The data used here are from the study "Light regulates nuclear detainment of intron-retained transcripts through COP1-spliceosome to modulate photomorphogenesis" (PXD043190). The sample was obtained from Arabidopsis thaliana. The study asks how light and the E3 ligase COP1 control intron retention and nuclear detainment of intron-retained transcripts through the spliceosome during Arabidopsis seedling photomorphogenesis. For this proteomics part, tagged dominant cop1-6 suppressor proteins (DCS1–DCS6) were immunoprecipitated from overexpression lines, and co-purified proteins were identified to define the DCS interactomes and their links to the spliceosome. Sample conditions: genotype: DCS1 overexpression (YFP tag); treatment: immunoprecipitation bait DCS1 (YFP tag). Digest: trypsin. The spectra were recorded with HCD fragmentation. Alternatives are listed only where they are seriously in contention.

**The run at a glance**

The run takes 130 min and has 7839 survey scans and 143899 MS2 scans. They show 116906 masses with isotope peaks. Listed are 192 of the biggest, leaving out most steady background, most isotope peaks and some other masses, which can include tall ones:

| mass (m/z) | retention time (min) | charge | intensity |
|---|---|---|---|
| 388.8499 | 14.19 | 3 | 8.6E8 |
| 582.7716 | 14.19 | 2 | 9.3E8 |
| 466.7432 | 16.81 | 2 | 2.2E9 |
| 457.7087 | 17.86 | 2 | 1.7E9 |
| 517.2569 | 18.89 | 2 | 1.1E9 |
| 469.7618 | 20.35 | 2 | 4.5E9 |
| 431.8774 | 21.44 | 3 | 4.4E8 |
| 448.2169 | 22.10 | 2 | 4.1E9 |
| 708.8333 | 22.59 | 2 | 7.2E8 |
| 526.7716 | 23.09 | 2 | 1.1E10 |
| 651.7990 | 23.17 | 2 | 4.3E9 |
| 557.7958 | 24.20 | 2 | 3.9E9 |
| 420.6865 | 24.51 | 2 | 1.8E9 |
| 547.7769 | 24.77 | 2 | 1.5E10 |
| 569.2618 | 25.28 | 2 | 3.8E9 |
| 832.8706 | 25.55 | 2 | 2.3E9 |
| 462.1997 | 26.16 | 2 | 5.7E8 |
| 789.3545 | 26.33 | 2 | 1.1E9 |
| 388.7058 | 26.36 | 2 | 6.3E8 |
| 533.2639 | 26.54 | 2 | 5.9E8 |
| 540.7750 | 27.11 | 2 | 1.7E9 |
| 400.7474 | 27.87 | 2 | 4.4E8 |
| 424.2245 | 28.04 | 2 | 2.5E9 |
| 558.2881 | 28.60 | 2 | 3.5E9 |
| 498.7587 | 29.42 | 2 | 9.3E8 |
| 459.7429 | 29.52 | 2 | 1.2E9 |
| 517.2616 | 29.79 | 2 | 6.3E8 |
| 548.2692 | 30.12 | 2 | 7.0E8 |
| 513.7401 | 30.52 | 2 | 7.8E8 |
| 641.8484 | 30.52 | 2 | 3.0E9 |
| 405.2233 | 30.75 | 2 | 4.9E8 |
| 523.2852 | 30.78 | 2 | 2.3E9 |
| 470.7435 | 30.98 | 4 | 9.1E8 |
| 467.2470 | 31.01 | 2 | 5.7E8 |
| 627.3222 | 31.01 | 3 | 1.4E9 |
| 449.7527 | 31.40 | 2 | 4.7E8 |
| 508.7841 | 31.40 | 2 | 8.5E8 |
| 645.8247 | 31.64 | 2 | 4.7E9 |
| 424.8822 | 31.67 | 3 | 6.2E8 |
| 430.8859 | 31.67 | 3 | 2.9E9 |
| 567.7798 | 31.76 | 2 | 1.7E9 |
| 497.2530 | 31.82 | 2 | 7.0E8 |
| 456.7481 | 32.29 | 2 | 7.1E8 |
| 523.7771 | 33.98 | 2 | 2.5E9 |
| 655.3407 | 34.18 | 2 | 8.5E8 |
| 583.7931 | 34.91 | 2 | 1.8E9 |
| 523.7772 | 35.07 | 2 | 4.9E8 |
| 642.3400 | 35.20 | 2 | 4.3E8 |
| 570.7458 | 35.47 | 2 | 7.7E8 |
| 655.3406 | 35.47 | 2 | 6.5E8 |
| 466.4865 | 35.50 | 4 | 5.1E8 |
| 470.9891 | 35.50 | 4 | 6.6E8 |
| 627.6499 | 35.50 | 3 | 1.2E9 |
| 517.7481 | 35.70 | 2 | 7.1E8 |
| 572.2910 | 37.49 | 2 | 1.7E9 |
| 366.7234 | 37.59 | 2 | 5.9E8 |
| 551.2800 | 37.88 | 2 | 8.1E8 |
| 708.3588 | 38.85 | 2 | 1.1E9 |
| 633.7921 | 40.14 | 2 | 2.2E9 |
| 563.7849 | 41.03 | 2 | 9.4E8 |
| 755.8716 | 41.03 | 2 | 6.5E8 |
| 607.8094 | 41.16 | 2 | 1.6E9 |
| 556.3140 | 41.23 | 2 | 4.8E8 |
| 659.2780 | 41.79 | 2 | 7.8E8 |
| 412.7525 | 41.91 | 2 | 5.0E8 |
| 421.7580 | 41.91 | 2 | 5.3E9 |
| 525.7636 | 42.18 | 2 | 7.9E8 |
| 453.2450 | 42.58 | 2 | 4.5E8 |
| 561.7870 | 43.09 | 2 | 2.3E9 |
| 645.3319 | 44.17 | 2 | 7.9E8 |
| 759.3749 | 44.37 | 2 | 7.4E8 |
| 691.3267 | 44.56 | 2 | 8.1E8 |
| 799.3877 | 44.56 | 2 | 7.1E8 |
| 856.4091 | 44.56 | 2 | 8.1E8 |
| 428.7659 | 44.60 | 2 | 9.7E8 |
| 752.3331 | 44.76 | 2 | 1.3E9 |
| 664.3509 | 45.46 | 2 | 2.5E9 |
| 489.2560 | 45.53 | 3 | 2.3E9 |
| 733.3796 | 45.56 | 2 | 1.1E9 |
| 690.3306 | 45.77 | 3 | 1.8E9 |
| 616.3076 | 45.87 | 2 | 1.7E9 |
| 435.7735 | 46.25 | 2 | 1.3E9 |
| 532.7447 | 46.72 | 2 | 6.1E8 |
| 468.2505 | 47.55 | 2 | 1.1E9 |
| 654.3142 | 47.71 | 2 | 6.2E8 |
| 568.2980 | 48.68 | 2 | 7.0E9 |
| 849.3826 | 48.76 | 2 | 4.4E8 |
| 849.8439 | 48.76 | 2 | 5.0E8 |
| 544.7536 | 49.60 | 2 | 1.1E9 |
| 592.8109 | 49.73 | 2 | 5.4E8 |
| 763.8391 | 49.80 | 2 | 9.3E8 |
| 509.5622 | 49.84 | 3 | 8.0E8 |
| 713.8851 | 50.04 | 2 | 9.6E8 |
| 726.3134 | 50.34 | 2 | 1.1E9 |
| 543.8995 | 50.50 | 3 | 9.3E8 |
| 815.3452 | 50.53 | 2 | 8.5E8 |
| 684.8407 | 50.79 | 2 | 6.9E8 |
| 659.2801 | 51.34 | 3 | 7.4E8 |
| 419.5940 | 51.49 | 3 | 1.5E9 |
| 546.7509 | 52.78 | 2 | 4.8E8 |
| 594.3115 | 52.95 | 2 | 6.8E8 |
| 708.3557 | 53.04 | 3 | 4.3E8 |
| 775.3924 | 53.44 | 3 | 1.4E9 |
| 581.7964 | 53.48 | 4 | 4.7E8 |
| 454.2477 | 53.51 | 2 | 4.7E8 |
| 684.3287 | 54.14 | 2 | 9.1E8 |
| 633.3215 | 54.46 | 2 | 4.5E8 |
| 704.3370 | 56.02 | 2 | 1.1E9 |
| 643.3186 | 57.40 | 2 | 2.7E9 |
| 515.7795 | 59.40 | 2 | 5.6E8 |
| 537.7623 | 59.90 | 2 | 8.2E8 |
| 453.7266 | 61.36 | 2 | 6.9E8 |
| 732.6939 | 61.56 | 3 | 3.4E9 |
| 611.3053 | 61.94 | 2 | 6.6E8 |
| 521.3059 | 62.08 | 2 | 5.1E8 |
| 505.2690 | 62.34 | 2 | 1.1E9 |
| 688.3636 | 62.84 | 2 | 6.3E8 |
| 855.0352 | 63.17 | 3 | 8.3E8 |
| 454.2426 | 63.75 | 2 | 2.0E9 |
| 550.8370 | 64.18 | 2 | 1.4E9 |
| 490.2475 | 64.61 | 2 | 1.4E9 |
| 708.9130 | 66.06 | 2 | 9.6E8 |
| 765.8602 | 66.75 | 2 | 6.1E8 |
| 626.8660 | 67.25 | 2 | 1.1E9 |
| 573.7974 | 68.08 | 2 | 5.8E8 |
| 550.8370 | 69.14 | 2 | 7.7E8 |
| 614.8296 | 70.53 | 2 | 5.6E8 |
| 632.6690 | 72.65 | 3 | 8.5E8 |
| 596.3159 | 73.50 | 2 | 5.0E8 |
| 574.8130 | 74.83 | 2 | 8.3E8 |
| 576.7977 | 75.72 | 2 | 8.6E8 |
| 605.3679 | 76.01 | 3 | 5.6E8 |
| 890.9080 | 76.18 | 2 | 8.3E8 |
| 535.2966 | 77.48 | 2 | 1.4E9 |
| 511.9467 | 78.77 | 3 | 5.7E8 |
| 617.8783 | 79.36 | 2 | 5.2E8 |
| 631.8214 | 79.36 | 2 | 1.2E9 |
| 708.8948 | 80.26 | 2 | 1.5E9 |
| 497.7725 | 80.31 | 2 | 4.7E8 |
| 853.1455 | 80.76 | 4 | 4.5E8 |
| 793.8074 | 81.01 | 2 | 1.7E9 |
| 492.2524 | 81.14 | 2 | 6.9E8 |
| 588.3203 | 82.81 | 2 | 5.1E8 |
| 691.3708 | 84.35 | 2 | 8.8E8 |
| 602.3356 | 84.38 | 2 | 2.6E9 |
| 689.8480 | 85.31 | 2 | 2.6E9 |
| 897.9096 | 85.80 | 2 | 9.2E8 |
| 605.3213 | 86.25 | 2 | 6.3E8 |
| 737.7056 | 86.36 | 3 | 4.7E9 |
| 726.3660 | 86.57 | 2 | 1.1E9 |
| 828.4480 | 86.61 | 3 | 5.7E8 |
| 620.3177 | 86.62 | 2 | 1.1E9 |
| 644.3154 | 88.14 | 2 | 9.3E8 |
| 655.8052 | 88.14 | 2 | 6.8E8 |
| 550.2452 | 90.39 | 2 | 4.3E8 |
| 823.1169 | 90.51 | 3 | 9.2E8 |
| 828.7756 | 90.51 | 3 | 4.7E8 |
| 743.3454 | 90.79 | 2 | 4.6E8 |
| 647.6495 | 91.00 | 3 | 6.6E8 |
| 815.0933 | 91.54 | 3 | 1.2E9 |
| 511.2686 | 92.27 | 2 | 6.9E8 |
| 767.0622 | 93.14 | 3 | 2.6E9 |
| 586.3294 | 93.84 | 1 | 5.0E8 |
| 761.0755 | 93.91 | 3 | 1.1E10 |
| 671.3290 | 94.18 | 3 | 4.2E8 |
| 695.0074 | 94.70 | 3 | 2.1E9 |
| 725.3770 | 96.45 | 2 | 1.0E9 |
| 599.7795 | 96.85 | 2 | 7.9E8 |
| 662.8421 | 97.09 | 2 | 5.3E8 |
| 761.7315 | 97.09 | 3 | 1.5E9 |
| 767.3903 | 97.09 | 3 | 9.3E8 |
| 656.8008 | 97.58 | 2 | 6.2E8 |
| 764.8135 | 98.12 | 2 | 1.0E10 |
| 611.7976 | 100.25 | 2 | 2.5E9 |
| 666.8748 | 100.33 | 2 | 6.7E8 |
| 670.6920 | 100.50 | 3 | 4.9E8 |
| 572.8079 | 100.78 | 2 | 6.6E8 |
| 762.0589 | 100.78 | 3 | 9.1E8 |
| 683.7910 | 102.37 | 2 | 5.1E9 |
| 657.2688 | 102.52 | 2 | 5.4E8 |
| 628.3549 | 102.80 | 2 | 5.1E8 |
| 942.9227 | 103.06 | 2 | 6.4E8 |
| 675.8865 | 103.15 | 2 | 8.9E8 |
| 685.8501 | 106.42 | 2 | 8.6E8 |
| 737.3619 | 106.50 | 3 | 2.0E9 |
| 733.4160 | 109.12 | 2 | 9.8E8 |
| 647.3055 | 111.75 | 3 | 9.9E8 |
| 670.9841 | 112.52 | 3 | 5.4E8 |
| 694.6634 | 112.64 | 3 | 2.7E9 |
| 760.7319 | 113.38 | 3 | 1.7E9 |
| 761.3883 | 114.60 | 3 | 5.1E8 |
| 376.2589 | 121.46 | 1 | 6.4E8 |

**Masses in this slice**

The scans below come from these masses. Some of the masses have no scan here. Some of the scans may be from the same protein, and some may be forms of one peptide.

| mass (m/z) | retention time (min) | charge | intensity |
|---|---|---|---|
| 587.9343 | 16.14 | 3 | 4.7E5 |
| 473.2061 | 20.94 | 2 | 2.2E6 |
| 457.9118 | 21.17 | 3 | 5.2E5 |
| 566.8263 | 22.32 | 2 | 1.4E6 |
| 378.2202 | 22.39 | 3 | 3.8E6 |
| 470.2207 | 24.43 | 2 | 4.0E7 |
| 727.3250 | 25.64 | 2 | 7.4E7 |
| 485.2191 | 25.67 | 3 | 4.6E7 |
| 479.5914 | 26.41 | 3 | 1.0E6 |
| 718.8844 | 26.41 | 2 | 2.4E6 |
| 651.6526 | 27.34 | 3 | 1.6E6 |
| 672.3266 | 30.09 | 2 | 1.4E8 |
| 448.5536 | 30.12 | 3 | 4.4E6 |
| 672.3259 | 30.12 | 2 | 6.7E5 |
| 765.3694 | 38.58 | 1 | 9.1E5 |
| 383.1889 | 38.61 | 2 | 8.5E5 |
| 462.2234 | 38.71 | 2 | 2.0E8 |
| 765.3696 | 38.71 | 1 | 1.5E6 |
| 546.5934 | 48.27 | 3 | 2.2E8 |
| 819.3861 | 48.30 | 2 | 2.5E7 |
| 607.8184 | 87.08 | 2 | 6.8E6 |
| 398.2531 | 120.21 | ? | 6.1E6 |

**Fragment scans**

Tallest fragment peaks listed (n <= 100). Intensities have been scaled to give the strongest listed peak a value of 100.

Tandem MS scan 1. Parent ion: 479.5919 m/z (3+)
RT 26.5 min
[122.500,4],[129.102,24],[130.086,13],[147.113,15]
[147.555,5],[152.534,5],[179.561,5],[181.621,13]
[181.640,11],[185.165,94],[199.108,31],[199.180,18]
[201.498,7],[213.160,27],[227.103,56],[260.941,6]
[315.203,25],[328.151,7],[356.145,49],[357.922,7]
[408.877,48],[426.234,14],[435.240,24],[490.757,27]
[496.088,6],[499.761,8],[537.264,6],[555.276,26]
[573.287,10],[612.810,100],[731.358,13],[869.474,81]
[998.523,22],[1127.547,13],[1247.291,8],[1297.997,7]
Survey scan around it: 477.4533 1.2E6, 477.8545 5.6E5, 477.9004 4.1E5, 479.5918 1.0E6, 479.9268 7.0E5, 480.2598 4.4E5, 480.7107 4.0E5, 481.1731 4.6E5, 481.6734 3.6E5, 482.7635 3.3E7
Fragment annotation: 129.102 = y1-H2O | 130.086 = y1-NH3 | 147.113 = y1 | 185.165 = a2 | 199.108 = internal PE-CO | 213.160 = b2 | 227.103 = internal PE | 315.203 = y3 | 356.145 = internal PEE | 408.877 = y11(3+) | 426.234 = y4-H2O | 435.240 = y8(2+) | 490.757 = y9-H2O(2+) | 499.761 = y9(2+) | 555.276 = y5-H2O | 573.287 = y5 | 612.810 = y11(2+) | 869.474 = y8 | 998.523 = y9
ID: IVPEEPAKEEPAK 0.99
From: Uncharacterized protein (AXX17_At1g09210, A0A178W8C5)

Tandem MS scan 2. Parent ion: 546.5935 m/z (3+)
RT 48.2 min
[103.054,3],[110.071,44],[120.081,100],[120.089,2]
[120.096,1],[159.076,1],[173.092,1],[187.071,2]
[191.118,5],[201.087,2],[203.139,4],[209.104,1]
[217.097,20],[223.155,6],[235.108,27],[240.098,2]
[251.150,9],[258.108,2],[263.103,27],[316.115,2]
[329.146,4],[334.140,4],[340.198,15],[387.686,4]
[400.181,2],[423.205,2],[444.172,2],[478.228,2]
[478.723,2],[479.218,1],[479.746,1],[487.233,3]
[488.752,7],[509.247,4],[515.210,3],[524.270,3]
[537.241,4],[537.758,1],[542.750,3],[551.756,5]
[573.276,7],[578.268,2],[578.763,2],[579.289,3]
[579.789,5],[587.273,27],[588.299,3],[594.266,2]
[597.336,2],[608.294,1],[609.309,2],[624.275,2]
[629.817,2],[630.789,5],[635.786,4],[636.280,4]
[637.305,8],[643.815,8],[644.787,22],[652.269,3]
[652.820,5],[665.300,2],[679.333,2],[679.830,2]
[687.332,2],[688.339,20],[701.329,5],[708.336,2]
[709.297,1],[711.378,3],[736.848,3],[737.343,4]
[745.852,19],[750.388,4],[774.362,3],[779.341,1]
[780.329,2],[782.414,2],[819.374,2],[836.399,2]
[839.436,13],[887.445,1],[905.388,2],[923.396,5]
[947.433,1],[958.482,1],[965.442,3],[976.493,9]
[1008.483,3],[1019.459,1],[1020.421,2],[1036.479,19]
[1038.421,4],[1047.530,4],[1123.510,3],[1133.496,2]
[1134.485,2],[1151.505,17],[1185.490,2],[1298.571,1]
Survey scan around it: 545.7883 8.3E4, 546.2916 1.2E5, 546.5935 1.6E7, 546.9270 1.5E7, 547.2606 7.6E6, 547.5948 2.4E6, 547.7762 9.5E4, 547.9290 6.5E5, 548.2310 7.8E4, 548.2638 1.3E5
Fragment annotation: 110.071 = immonium H | 120.081 = immonium F | 159.076 = internal DA-CO | 173.092 = internal AE-CO | 187.071 = internal DA | 201.087 = internal AE | 203.139 = y2 | 209.104 = internal AH | 223.155 = internal IH-CO | 235.108 = a2 | 240.098 = internal EQ-H2O | 251.150 = internal IH | 258.108 = internal EQ | 263.103 = b2 | 316.115 = internal DAE | 329.146 = internal AEQ | 334.140 = b3 | 340.198 = y3 | 400.181 = internal AEQA | 444.172 = internal DAEQ | 479.746 = y10-H2O(2+) | 488.752 = y10(2+) | 524.270 = y11(2+) | 579.289 = y12-H2O(2+) | 579.789 = y12-NH3(2+) | 588.299 = y12(2+) | 597.336 = y6 | 643.815 = y13-H2O(2+) | 652.820 = y13(2+) | 679.333 = y14-H2O(2+) | 679.830 = y14-NH3(2+) | 688.339 = y14(2+) | 711.378 = y7 | 736.848 = y15-H2O(2+) | 737.343 = y15-NH3(2+) | 745.852 = y15(2+) | 782.414 = y8 | 839.436 = y9 | 958.482 = y10-H2O | 976.493 = y10 | 1047.530 = y11 | 1185.490 = b12 | 1298.571 = b13
ID: FDAEQAHGANSGIHIA 0.99
From: L-ascorbate peroxidase 1, cytosolic (APX1, Q05431)

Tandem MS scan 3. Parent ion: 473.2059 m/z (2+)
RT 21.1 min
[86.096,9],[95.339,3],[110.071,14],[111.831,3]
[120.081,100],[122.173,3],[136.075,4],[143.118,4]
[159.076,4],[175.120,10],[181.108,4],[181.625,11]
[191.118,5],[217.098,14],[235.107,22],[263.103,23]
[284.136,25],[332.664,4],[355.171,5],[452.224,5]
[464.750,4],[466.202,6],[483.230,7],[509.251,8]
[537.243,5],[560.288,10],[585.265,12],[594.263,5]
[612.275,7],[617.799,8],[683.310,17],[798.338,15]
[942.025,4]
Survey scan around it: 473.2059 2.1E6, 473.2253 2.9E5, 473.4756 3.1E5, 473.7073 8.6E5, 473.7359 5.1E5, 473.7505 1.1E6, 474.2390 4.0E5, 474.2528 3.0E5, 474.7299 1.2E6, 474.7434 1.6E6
Compared with scan 2, the neutral mass is about 692.36 Da lighter. The peaks in common include scan 2's b2. Shifted by that mass: scan 2's y10 to 284.136 (y3 here), y11 to 355.171 (y4 here).
Fragment annotation: 110.071 = immonium H | 120.081 = immonium F | 235.107 = a2 | 263.103 = b2 | 284.136 = y3 | 355.171 = y4 | 466.202 = y5-NH3 | 483.230 = y5 | 594.263 = y6-H2O | 612.275 = y6 | 683.310 = y7 | 798.338 = y8
ID: FDAEQAHGA 0.99
From: L-ascorbate peroxidase 1, cytosolic (APX1, Q05431)

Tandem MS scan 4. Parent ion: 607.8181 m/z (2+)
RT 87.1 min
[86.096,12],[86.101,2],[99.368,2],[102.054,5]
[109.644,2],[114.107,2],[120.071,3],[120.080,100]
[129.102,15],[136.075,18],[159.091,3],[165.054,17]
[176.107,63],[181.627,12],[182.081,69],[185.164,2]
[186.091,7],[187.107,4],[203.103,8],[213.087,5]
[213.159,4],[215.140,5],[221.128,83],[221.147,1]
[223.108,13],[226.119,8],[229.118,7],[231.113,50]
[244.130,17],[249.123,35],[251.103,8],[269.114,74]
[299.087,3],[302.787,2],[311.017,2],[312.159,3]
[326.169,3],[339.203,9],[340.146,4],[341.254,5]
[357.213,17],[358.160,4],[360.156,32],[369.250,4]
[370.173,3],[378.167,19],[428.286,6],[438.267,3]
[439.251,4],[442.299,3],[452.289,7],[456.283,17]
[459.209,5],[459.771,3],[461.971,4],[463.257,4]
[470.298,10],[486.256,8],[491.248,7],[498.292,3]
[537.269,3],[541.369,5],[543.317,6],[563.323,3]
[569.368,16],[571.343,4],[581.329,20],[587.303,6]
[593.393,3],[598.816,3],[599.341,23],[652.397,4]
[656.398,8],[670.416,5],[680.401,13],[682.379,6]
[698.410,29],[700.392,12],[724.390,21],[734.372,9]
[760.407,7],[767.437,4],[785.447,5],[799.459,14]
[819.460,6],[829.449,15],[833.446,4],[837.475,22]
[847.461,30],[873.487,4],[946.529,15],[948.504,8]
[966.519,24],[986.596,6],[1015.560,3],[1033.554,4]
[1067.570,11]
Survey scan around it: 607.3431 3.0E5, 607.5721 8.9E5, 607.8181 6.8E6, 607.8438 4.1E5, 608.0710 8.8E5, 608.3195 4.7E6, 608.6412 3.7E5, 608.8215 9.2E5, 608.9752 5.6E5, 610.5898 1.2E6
Fragment annotation: 86.096 = immonium L/I | 102.054 = immonium E | 120.080 = immonium F | 136.075 = immonium Y | 182.081 = y1 | 185.164 = internal LV-CO | 187.107 = internal VS | 213.159 = internal LV | 221.128 = a2 | 229.118 = internal ID | 231.113 = b2-H2O | 244.130 = internal DK | 249.123 = b2 | 251.103 = y2-H2O | 269.114 = y2 | 341.254 = internal KLV | 357.213 = internal IDK | 358.160 = internal EID | 360.156 = b3-H2O | 378.167 = b3 | 428.286 = internal KLVS | 456.283 = internal DKLV | 459.209 = internal TEID | 463.257 = y4-H2O | 470.298 = internal IDKL | 486.256 = internal EIDK | 491.248 = b4 | 598.816 = prec-H2O(2+) | 724.390 = y6 | 734.372 = b6 | 819.460 = y7-H2O | 829.449 = b7-H2O | 837.475 = y7 | 847.461 = b7 | 946.529 = b8 | 948.504 = y8-H2O | 966.519 = y8 | 1015.560 = b9-H2O | 1033.554 = b9 | 1067.570 = y9
ID: FTEIDKLVSY 0.99
From: Uncharacterized protein (AXX17_At1g09210, A0A178W8C5)

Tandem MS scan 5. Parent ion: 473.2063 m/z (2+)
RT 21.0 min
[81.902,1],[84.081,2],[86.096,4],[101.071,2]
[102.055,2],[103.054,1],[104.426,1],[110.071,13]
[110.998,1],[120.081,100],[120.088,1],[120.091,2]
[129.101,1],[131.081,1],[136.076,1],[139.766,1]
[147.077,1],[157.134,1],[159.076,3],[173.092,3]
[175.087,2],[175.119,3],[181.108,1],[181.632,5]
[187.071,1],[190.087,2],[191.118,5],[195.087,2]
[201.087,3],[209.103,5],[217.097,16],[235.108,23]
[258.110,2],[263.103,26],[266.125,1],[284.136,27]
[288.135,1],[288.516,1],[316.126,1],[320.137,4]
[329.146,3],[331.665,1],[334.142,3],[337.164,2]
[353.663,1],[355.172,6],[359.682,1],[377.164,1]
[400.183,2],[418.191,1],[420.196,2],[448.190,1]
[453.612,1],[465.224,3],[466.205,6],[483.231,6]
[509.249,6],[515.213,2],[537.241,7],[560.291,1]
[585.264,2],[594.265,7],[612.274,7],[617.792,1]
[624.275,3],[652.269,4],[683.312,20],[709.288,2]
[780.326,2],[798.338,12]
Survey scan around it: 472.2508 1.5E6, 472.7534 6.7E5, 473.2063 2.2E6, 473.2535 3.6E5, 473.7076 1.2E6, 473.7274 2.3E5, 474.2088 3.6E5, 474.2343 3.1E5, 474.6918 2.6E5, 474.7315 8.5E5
Same precursor as scan 3 and at about the same time. Recurring here: scan 3's b2, y3, y4, y5, y6, y7 and y8.
Fragment annotation: 101.071 = immonium Q | 102.055 = immonium E | 110.071 = immonium H | 120.081 = immonium F | 147.077 = y2 | 159.076 = internal DA-CO | 173.092 = internal AE-CO | 181.108 = internal AH-CO | 187.071 = internal DA | 195.087 = internal HG | 201.087 = internal AE | 209.103 = internal AH | 235.108 = a2 | 258.110 = internal EQ | 263.103 = b2 | 266.125 = y3-H2O | 284.136 = y3 | 316.126 = b3-H2O | 329.146 = internal AEQ | 334.142 = b3 | 337.164 = y4-H2O | 355.172 = y4 | 400.183 = internal AEQA | 466.205 = y5-NH3 | 483.231 = y5 | 594.265 = y6-H2O | 612.274 = y6 | 683.312 = y7 | 780.326 = y8-H2O | 798.338 = y8
ID: FDAEQAHGA 0.99
From: L-ascorbate peroxidase 1, cytosolic (APX1, Q05431)

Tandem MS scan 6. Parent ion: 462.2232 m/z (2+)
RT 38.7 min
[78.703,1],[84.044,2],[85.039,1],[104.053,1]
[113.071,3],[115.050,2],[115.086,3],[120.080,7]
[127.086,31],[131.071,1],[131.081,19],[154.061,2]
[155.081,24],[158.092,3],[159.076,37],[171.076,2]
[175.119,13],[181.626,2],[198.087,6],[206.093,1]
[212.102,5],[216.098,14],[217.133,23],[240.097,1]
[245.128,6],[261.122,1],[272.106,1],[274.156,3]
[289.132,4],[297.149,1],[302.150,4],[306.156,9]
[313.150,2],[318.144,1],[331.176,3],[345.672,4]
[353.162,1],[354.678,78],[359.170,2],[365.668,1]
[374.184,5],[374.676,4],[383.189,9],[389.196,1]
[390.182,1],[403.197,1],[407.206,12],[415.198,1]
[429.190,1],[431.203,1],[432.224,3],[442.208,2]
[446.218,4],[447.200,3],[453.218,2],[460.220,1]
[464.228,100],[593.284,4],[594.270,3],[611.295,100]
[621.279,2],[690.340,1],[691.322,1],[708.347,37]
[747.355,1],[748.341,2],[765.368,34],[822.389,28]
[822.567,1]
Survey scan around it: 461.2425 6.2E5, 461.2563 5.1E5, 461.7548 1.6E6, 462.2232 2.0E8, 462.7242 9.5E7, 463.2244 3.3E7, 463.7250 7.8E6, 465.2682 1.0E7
Fragment annotation: 104.053 = immonium M | 115.050 = internal GG | 120.080 = immonium F | 127.086 = internal GP-CO | 131.081 = a2 | 155.081 = internal GP | 158.092 = y1-NH3 | 159.076 = b2 | 175.119 = y1 | 198.087 = b3-H2O | 212.102 = internal GGP | 216.098 = b3 | 217.133 = internal PF-CO | 245.128 = internal PF | 289.132 = y2-NH3 | 297.149 = y5-H2O(2+) | 302.150 = internal GPF | 306.156 = y2 | 313.150 = b4 | 345.672 = y6-H2O(2+) | 354.678 = y6(2+) | 359.170 = internal GGPF | 374.184 = y7-H2O(2+) | 374.676 = y7-NH3(2+) | 383.189 = y7(2+) | 389.196 = y3-H2O | 390.182 = y3-NH3 | 403.197 = internal PFGT | 407.206 = y3 | 432.224 = a5 | 442.208 = b5-H2O | 446.218 = y4-H2O | 447.200 = y4-NH3 | 453.218 = prec-H2O(2+) | 460.220 = b5 | 464.228 = y4 | 593.284 = y5-H2O | 594.270 = y5-NH3 | 611.295 = y5 | 690.340 = y6-H2O | 691.322 = y6-NH3 | 708.347 = y6 | 747.355 = y7-H2O | 748.341 = y7-NH3 | 765.368 = y7 | 822.389 = y8
ID: TGGPFGTMR 0.99
From: L-ascorbate peroxidase 1, cytosolic (APX1, Q05431)

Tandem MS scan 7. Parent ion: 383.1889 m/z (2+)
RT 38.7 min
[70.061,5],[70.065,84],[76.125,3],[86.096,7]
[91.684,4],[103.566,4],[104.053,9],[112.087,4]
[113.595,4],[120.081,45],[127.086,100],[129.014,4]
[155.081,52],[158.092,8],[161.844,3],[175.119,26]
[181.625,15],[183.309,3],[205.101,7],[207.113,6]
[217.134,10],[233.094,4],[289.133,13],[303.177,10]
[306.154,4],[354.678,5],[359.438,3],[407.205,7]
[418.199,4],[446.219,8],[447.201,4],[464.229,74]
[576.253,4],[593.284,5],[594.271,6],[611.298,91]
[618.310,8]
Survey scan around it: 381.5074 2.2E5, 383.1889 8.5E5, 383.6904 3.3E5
Relative to scan 6, the neutral mass is about 158.07 Da lighter. Shared peaks include that scan's y1, y3, y4, y5 and y6(2+). Moved by the same mass: scan 6's b4 to 155.081 (b2 here).
Fragment annotation: 70.065 = immonium P | 104.053 = immonium M | 112.087 = immonium R-NH3 | 120.081 = immonium F | 127.086 = a2 | 155.081 = b2 | 158.092 = y1-NH3 | 175.119 = y1 | 205.101 = internal TM-CO | 233.094 = internal TM | 289.133 = y2-NH3 | 354.678 = y6(2+) | 407.205 = y3 | 446.219 = y4-H2O | 447.201 = y4-NH3 | 464.229 = y4 | 593.284 = y5-H2O | 594.271 = y5-NH3 | 611.298 = y5
ID: GPFGTMR 0.99
From: L-ascorbate peroxidase 1, cytosolic (APX1, Q05431)

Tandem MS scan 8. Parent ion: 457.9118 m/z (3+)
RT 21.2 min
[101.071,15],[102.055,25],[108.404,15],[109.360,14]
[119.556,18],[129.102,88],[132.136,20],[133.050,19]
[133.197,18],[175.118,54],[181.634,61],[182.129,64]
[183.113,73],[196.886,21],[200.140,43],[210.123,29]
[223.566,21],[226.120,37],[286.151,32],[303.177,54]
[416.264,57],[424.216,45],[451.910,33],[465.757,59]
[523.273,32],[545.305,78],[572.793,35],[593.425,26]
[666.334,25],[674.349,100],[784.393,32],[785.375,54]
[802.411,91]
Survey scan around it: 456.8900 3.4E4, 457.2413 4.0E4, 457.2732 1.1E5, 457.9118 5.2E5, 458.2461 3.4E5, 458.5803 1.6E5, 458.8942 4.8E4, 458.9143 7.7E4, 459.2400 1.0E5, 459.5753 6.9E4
Fragment annotation: 101.071 = a1 | 102.055 = immonium E | 175.118 = y1 | 200.140 = a2 | 210.123 = b2-H2O | 286.151 = y2-NH3 | 303.177 = y2 | 416.264 = y3 | 424.216 = b4-H2O | 451.910 = prec-H2O(3+) | 465.757 = y7(2+) | 523.273 = y8(2+) | 545.305 = y4 | 572.793 = y9(2+) | 674.349 = y5 | 784.393 = y6-H2O | 785.375 = y6-NH3 | 802.411 = y6
ID: QVVDKQEELQR 0.99
From: Trihelix transcription factor DF1 (DF1, Q9C6K3)

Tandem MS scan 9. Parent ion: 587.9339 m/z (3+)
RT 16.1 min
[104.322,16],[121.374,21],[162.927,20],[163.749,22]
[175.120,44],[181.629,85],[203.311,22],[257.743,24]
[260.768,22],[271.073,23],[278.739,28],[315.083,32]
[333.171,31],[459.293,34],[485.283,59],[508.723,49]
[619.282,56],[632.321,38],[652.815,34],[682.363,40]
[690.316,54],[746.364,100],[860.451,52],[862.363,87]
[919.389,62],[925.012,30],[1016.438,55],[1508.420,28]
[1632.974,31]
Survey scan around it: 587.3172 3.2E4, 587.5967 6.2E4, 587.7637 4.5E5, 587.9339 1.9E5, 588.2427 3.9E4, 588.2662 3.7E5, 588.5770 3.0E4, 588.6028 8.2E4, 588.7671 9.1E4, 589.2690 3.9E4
Fragment annotation: 175.120 = y1 | 485.283 = b4 | 508.723 = y10(2+) | 619.282 = y5 | 632.321 = b5 | 682.363 = b6-CH4SO | 690.316 = y6 | 746.364 = b6 | 862.363 = y8 | 919.389 = y9 | 1016.438 = y10
ID: RLTNM[Oxidation]NPGGDASNQDR 0.99
From: Transmembrane protein (At5g09995, Q8GW90)

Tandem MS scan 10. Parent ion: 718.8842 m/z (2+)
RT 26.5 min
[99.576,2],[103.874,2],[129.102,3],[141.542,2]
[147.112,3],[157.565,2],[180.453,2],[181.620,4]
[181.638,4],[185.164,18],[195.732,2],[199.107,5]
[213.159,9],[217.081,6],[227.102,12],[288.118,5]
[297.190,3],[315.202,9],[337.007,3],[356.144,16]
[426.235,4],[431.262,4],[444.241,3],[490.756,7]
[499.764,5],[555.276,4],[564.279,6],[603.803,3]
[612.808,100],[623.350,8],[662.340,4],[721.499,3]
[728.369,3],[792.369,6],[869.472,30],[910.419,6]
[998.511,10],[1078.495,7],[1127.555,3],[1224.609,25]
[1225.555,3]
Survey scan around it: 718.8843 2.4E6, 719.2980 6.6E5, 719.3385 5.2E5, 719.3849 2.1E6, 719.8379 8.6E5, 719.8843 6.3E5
The same neutral mass as scan 1, in a different charge state and at about the same time. Recurring here: that scan's b2, y1, y3, y8, y9, y9(2+) and y11(2+).
Fragment annotation: 129.102 = y1-H2O | 147.112 = y1 | 185.164 = a2 | 199.107 = internal PE-CO | 213.159 = b2 | 227.102 = internal PE | 297.190 = y3-H2O | 315.202 = y3 | 356.144 = internal PEE | 426.235 = y4-H2O | 444.241 = y4 | 490.756 = y9-H2O(2+) | 499.764 = y9(2+) | 555.276 = y5-H2O | 564.279 = y10(2+) | 603.803 = y11-H2O(2+) | 612.808 = y11(2+) | 662.340 = y12(2+) | 869.472 = y8 | 998.511 = y9 | 1127.555 = y10 | 1224.609 = y11
ID: IVPEEPAKEEPAK 0.99
From: Uncharacterized protein (AXX17_At1g09210, A0A178W8C5)

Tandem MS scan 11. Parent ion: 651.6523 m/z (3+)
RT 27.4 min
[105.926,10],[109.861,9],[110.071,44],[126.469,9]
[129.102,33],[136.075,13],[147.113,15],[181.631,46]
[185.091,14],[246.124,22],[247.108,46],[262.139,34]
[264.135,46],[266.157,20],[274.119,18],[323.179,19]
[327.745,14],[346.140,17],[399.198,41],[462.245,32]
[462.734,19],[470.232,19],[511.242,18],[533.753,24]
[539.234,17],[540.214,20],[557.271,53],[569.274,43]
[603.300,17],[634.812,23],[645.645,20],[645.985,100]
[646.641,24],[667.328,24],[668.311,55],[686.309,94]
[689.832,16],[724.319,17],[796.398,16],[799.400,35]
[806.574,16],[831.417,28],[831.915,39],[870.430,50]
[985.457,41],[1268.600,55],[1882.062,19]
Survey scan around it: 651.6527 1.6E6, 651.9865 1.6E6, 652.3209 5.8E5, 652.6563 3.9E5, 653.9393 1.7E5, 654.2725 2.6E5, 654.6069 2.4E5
Fragment annotation: 110.071 = immonium H | 129.102 = y1-H2O | 136.075 = immonium Y | 147.113 = y1 | 185.091 = internal PS | 262.139 = y2 | 264.135 = a2 | 274.119 = b2-H2O | 346.140 = b3-NH3 | 399.198 = y3 | 470.232 = y4 | 533.753 = b10-NH3(2+) | 539.234 = b5-H2O | 540.214 = b5-NH3 | 557.271 = y5 | 569.274 = b11-NH3(2+) | 634.812 = y12(2+) | 645.645 = prec-H2O(3+) | 645.985 = prec-NH3(3+) | 667.328 = b6-H2O | 668.311 = b6-NH3 | 686.309 = y6 | 689.832 = b13-H2O(2+) | 799.400 = y7 | 831.417 = y16(2+) | 831.915 = y16(2+) M+1 | 870.430 = y8 | 985.457 = y9 | 1268.600 = y12
ID: QYAGHKPSVDAIESAHDK 0.99
From: Protein CHAPERONE-LIKE PROTEIN OF POR1, chloroplastic (C24_LOCUS15357, A0A5S9XJR6)

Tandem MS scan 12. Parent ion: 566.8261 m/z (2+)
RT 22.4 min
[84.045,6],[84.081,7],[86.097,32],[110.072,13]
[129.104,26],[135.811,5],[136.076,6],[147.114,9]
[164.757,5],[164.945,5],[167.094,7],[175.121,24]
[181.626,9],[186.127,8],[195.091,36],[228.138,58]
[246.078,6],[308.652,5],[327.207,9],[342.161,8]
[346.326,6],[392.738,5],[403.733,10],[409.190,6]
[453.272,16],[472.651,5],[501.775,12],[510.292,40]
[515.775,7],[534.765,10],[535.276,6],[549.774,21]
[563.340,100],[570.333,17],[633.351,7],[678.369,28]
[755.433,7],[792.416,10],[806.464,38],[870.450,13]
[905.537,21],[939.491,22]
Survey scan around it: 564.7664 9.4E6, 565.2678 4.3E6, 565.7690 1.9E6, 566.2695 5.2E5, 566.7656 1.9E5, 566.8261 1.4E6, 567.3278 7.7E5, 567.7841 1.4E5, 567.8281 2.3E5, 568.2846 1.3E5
Fragment annotation: 84.081 = immonium K-NH3 | 86.097 = immonium L/I | 136.076 = immonium Y | 175.121 = y1 | 228.138 = b2 | 327.207 = b3 | 403.733 = y6(2+) | 453.272 = y7(2+) | 501.775 = y8-NH3(2+) | 510.292 = y8(2+) | 563.340 = y4 | 570.333 = b5 | 678.369 = y5 | 806.464 = y6 | 905.537 = y7
ID: INVKDPYKR 0.99
From: Protein CHAPERONE-LIKE PROTEIN OF POR1, chloroplastic (C24_LOCUS15357, A0A5S9XJR6)

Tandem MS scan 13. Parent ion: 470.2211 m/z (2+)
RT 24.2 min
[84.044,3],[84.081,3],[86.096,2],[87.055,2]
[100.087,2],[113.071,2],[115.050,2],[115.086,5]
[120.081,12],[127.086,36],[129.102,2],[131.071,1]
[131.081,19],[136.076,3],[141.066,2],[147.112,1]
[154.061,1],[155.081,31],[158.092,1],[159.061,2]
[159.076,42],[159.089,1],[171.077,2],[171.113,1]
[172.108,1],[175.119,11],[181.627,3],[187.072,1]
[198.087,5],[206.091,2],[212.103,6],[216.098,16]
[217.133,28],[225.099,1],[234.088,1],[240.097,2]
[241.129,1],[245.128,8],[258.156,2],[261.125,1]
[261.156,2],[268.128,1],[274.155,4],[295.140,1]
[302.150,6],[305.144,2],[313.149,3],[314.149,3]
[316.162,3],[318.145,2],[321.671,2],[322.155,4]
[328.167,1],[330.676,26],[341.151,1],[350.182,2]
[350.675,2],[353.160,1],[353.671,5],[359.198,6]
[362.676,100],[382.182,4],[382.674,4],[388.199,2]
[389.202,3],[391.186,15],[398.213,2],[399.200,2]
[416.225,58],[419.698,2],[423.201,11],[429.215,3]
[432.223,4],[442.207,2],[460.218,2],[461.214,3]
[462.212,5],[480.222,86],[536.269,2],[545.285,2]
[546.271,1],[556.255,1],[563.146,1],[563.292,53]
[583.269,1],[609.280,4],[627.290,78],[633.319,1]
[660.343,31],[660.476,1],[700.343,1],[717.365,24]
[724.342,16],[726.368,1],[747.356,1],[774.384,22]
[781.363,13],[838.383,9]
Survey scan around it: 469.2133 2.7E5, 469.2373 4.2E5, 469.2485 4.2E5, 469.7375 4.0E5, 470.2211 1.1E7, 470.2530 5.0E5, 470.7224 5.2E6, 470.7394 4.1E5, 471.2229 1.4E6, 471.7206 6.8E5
Against scan 6, the neutral mass is about 16.00 Da heavier. Recurring here: that scan's b2, b3, b4, b5 and y1. Shifted by that mass: scan 6's y2 to 322.155, y3 to 423.201, y4 to 480.222, y5 to 627.290, y6 to 724.342.
Fragment annotation: 87.055 = internal GG-CO | 115.050 = internal GG | 120.081 = immonium F | 127.086 = internal GP-CO | 131.081 = a2 | 141.066 = b2-H2O | 155.081 = internal GP | 158.092 = y1-NH3 | 159.076 = b2 | 175.119 = y1 | 198.087 = b3-H2O | 212.103 = internal GGP | 216.098 = b3 | 217.133 = internal PF-CO | 245.128 = internal PF | 258.156 = y2-CH4SO | 295.140 = b4-H2O | 302.150 = internal GPF | 305.144 = y5-H2O(2+) | 313.149 = b4 | 314.149 = y5(2+) | 322.155 = y2 | 330.676 = y6-CH4SO(2+) | 353.671 = y6-H2O(2+) | 362.676 = y6(2+) | 382.182 = y7-H2O(2+) | 382.674 = y7-NH3(2+) | 391.186 = y7(2+) | 416.225 = y4-CH4SO | 419.698 = y8(2+) | 423.201 = y3 | 432.223 = a5 | 442.207 = b5-H2O | 460.218 = b5 | 461.214 = prec-H2O(2+) | 462.212 = y4-H2O | 480.222 = y4 | 563.292 = y5-CH4SO | 609.280 = y5-H2O | 627.290 = y5 | 660.343 = y6-CH4SO | 717.365 = y7-CH4SO | 724.342 = y6 | 774.384 = y8-CH4SO | 781.363 = y7 | 838.383 = y8
ID: TGGPFGTM[Oxidation]R 0.99
From: L-ascorbate peroxidase 1, cytosolic (APX1, Q05431)

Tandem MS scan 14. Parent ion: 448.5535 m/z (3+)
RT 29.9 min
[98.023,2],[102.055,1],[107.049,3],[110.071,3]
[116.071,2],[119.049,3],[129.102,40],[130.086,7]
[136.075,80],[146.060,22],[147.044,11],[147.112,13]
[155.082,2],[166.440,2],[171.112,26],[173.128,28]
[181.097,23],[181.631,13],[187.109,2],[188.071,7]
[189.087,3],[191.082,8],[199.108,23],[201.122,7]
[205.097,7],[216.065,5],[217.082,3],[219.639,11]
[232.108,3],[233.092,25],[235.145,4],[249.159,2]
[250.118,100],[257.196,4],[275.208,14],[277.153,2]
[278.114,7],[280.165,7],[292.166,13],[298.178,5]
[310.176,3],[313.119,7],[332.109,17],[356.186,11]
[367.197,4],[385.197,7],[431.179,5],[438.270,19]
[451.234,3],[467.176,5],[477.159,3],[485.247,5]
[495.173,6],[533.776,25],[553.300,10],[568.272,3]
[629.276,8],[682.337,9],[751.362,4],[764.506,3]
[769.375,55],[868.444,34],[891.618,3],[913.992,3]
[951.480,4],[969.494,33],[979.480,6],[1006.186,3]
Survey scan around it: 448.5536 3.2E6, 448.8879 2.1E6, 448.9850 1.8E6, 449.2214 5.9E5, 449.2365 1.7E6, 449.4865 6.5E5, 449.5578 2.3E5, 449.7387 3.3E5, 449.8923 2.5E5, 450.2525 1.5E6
Fragment annotation: 102.055 = immonium E | 129.102 = y1-H2O | 130.086 = y1-NH3 | 136.075 = immonium Y | 147.112 = y1 | 171.112 = internal PT-CO | 173.128 = internal TV-CO | 181.097 = internal PT-H2O | 187.109 = internal VS | 189.087 = internal SE-CO | 199.108 = internal PT | 201.122 = internal TV | 217.082 = internal SE | 219.639 = y3(2+) | 250.118 = a2 | 257.196 = y2-H2O | 275.208 = y2 | 277.153 = y4(2+) | 278.114 = b2 | 280.165 = internal PTV-H2O | 292.166 = internal YK | 298.178 = internal PTV | 332.109 = internal SED | 356.186 = y9(3+) | 385.197 = y6(2+) | 431.179 = internal VSED | 438.270 = y3 | 485.247 = y8(2+) | 495.173 = internal SEDY | 533.776 = y9(2+) | 553.300 = y4 | 629.276 = internal PTVSED | 682.337 = y5 | 751.362 = y6-H2O | 769.375 = y6 | 868.444 = y7 | 951.480 = y8-H2O | 969.494 = y8
ID: NYPTVSEDYKK 0.99
From: L-ascorbate peroxidase 1, cytosolic (APX1, Q05431)

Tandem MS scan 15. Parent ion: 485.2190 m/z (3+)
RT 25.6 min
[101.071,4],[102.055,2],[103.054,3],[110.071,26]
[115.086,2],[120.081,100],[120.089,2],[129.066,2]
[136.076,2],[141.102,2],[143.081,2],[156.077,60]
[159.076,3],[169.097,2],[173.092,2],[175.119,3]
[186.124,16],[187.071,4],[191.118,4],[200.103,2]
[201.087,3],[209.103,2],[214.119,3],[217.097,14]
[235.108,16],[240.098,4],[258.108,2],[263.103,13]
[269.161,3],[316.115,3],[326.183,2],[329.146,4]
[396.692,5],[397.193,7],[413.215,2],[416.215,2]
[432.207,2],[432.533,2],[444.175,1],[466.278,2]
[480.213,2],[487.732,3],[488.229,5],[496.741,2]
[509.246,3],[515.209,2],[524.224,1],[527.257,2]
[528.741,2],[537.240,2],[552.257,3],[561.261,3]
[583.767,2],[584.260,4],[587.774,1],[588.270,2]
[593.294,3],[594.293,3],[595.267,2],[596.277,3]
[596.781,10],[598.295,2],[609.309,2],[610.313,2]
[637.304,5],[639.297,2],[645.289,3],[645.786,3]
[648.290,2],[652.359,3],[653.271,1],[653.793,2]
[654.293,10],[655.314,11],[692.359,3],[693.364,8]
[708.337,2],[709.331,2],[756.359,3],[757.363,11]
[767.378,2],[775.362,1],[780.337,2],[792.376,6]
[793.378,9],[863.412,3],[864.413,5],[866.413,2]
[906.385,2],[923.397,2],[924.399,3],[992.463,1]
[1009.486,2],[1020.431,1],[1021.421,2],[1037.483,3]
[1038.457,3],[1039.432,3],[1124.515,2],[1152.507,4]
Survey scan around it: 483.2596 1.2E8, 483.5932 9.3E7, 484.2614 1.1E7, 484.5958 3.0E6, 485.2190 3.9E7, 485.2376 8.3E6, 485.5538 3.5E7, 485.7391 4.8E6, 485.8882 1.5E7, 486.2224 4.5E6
Relative to scan 2, this peptide measures about 184.12 Da lighter. The peaks in common include scan 2's b2. Shifted by that mass: that scan's y3 to 156.077 (y1 here), y6 to 413.215 (y4 here), y7 to 527.257 (y5 here), y8 to 598.295 (y6 here), y9 to 655.314 (y7 here).
Fragment annotation: 101.071 = immonium Q | 102.055 = immonium E | 110.071 = immonium H | 120.081 = immonium F | 129.066 = internal GA | 156.077 = y1 | 159.076 = internal DA-CO | 173.092 = internal AE-CO | 187.071 = internal DA | 200.103 = internal QA | 201.087 = internal AE | 209.103 = internal AH | 235.108 = a2 | 240.098 = internal EQ-H2O | 258.108 = internal EQ | 263.103 = b2 | 269.161 = y2 | 316.115 = internal DAE | 326.183 = y3 | 329.146 = internal AEQ | 396.692 = y8(2+) | 413.215 = y4 | 432.207 = y9(2+) | 444.175 = internal DAEQ | 509.246 = y5-H2O | 527.257 = y5 | 596.277 = y12(2+) | 598.295 = y6 | 637.304 = y7-H2O | 653.793 = y13(2+) | 655.314 = y7 | 792.376 = y8 | 863.412 = y9
ID: FDAEQAHGANSGIH 0.99
From: L-ascorbate peroxidase 1, cytosolic (APX1, Q05431)

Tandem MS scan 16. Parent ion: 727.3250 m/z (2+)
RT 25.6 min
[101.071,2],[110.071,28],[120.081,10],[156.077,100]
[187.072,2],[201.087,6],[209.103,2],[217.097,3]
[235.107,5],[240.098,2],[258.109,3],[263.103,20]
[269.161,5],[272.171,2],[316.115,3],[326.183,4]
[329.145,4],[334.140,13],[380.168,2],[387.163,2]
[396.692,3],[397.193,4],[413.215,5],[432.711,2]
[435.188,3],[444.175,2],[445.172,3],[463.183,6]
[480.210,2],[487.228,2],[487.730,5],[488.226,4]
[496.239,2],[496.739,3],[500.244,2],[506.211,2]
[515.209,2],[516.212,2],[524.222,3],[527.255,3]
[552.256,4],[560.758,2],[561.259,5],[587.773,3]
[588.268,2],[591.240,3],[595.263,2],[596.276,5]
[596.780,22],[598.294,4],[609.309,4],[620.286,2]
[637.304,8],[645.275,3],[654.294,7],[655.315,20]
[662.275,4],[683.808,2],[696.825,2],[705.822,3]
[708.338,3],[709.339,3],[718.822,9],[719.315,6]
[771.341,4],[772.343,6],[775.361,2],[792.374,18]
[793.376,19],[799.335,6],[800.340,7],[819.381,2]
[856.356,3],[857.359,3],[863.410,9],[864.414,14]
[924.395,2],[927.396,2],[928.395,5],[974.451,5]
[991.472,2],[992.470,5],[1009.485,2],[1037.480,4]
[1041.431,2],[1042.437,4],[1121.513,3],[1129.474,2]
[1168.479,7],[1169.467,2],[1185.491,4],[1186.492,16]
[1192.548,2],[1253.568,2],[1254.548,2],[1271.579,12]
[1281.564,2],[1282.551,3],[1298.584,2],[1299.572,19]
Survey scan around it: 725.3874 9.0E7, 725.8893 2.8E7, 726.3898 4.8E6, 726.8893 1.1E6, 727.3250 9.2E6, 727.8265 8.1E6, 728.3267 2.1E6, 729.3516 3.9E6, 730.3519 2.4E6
The same neutral mass as scan 15, in a different charge state and at about the same time. The peaks in common include scan 15's y4, y5, y6, y7, y8, y8(2+), y9 and y12(2+).
Fragment annotation: 101.071 = immonium Q | 110.071 = immonium H | 120.081 = immonium F | 156.077 = y1 | 187.072 = internal DA | 201.087 = internal AE | 209.103 = internal AH | 235.107 = a2 | 240.098 = internal EQ-H2O | 258.109 = internal EQ | 263.103 = b2 | 269.161 = y2 | 316.115 = internal DAE | 326.183 = y3 | 329.145 = internal AEQ | 334.140 = b3 | 380.168 = internal HGAN | 396.692 = y8(2+) | 413.215 = y4 | 435.188 = a4 | 444.175 = internal DAEQ | 445.172 = b4-H2O | 463.183 = b4 | 487.228 = y10-H2O(2+) | 487.730 = y10-NH3(2+) | 496.239 = y10(2+) | 527.255 = y5 | 560.758 = y11(2+) | 591.240 = b5 | 596.276 = y12(2+) | 598.294 = y6 | 637.304 = y7-H2O | 645.275 = y13-NH3(2+) | 655.315 = y7 | 662.275 = b6 | 771.341 = a7 | 792.374 = y8 | 799.335 = b7 | 856.356 = b8 | 863.410 = y9 | 927.396 = b9 | 974.451 = y10-NH3 | 991.472 = y10 | 1041.431 = b10 | 1185.491 = b12 | 1298.584 = b13
ID: FDAEQAHGANSGIH 0.99
From: L-ascorbate peroxidase 1, cytosolic (APX1, Q05431)

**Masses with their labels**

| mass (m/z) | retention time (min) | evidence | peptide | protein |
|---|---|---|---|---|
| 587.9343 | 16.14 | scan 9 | RLTNM[Oxidation]NPGGDASNQDR | Transmembrane protein (Q8GW90) |
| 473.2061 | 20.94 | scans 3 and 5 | FDAEQAHGA | APX1 |
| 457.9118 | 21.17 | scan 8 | QVVDKQEELQR | DF1 |
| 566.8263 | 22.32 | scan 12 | INVKDPYKR | Protein CHAPERONE-LIKE PROTEIN OF POR1, chloroplastic (A0A5S9XJR6) |
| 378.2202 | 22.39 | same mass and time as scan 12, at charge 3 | INVKDPYKR | Protein CHAPERONE-LIKE PROTEIN OF POR1, chloroplastic (A0A5S9XJR6) |
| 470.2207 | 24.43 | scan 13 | TGGPFGTM[Oxidation]R | APX1 |
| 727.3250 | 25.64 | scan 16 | FDAEQAHGANSGIH | APX1 |
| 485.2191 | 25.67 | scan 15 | FDAEQAHGANSGIH | APX1 |
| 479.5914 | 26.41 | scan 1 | IVPEEPAKEEPAK | Uncharacterized protein (A0A178W8C5) |
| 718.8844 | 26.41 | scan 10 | IVPEEPAKEEPAK | Uncharacterized protein (A0A178W8C5) |
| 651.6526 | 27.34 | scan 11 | QYAGHKPSVDAIESAHDK | Protein CHAPERONE-LIKE PROTEIN OF POR1, chloroplastic (A0A5S9XJR6) |
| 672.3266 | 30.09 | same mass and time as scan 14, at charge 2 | NYPTVSEDYKK | APX1 |
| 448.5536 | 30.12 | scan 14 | NYPTVSEDYKK | APX1 |
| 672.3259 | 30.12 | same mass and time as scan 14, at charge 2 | NYPTVSEDYKK | APX1 |
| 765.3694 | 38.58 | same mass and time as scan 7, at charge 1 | GPFGTMR | APX1 |
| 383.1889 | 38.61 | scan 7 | GPFGTMR | APX1 |
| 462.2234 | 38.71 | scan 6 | TGGPFGTMR | APX1 |
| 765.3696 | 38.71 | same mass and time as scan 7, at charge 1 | GPFGTMR | APX1 |
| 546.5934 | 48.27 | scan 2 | FDAEQAHGANSGIHIA | APX1 |
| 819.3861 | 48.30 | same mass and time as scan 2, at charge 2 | FDAEQAHGANSGIHIA | APX1 |
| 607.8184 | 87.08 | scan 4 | FTEIDKLVSY | Uncharacterized protein (A0A178W8C5) |
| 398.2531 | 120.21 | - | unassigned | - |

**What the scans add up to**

- Scans 1, 4 and 10: 2 peptides of Uncharacterized protein (AXX17_At1g09210, A0A178W8C5). These scans cover residues 68-77 and 137-149 of its 179 residues.
- Scans 2, 3, 5, 6, 7, 13, 14, 15 and 16: 6 peptides of L-ascorbate peroxidase 1, cytosolic (APX1, Q05431). These scans cover residues 4-14 and 53-77 of its 250 residues.
- Scans 11 and 12: 2 peptides of Protein CHAPERONE-LIKE PROTEIN OF POR1, chloroplastic (C24_LOCUS15357, A0A5S9XJR6). These scans cover residues 173-181 and 203-220 of its 365 residues.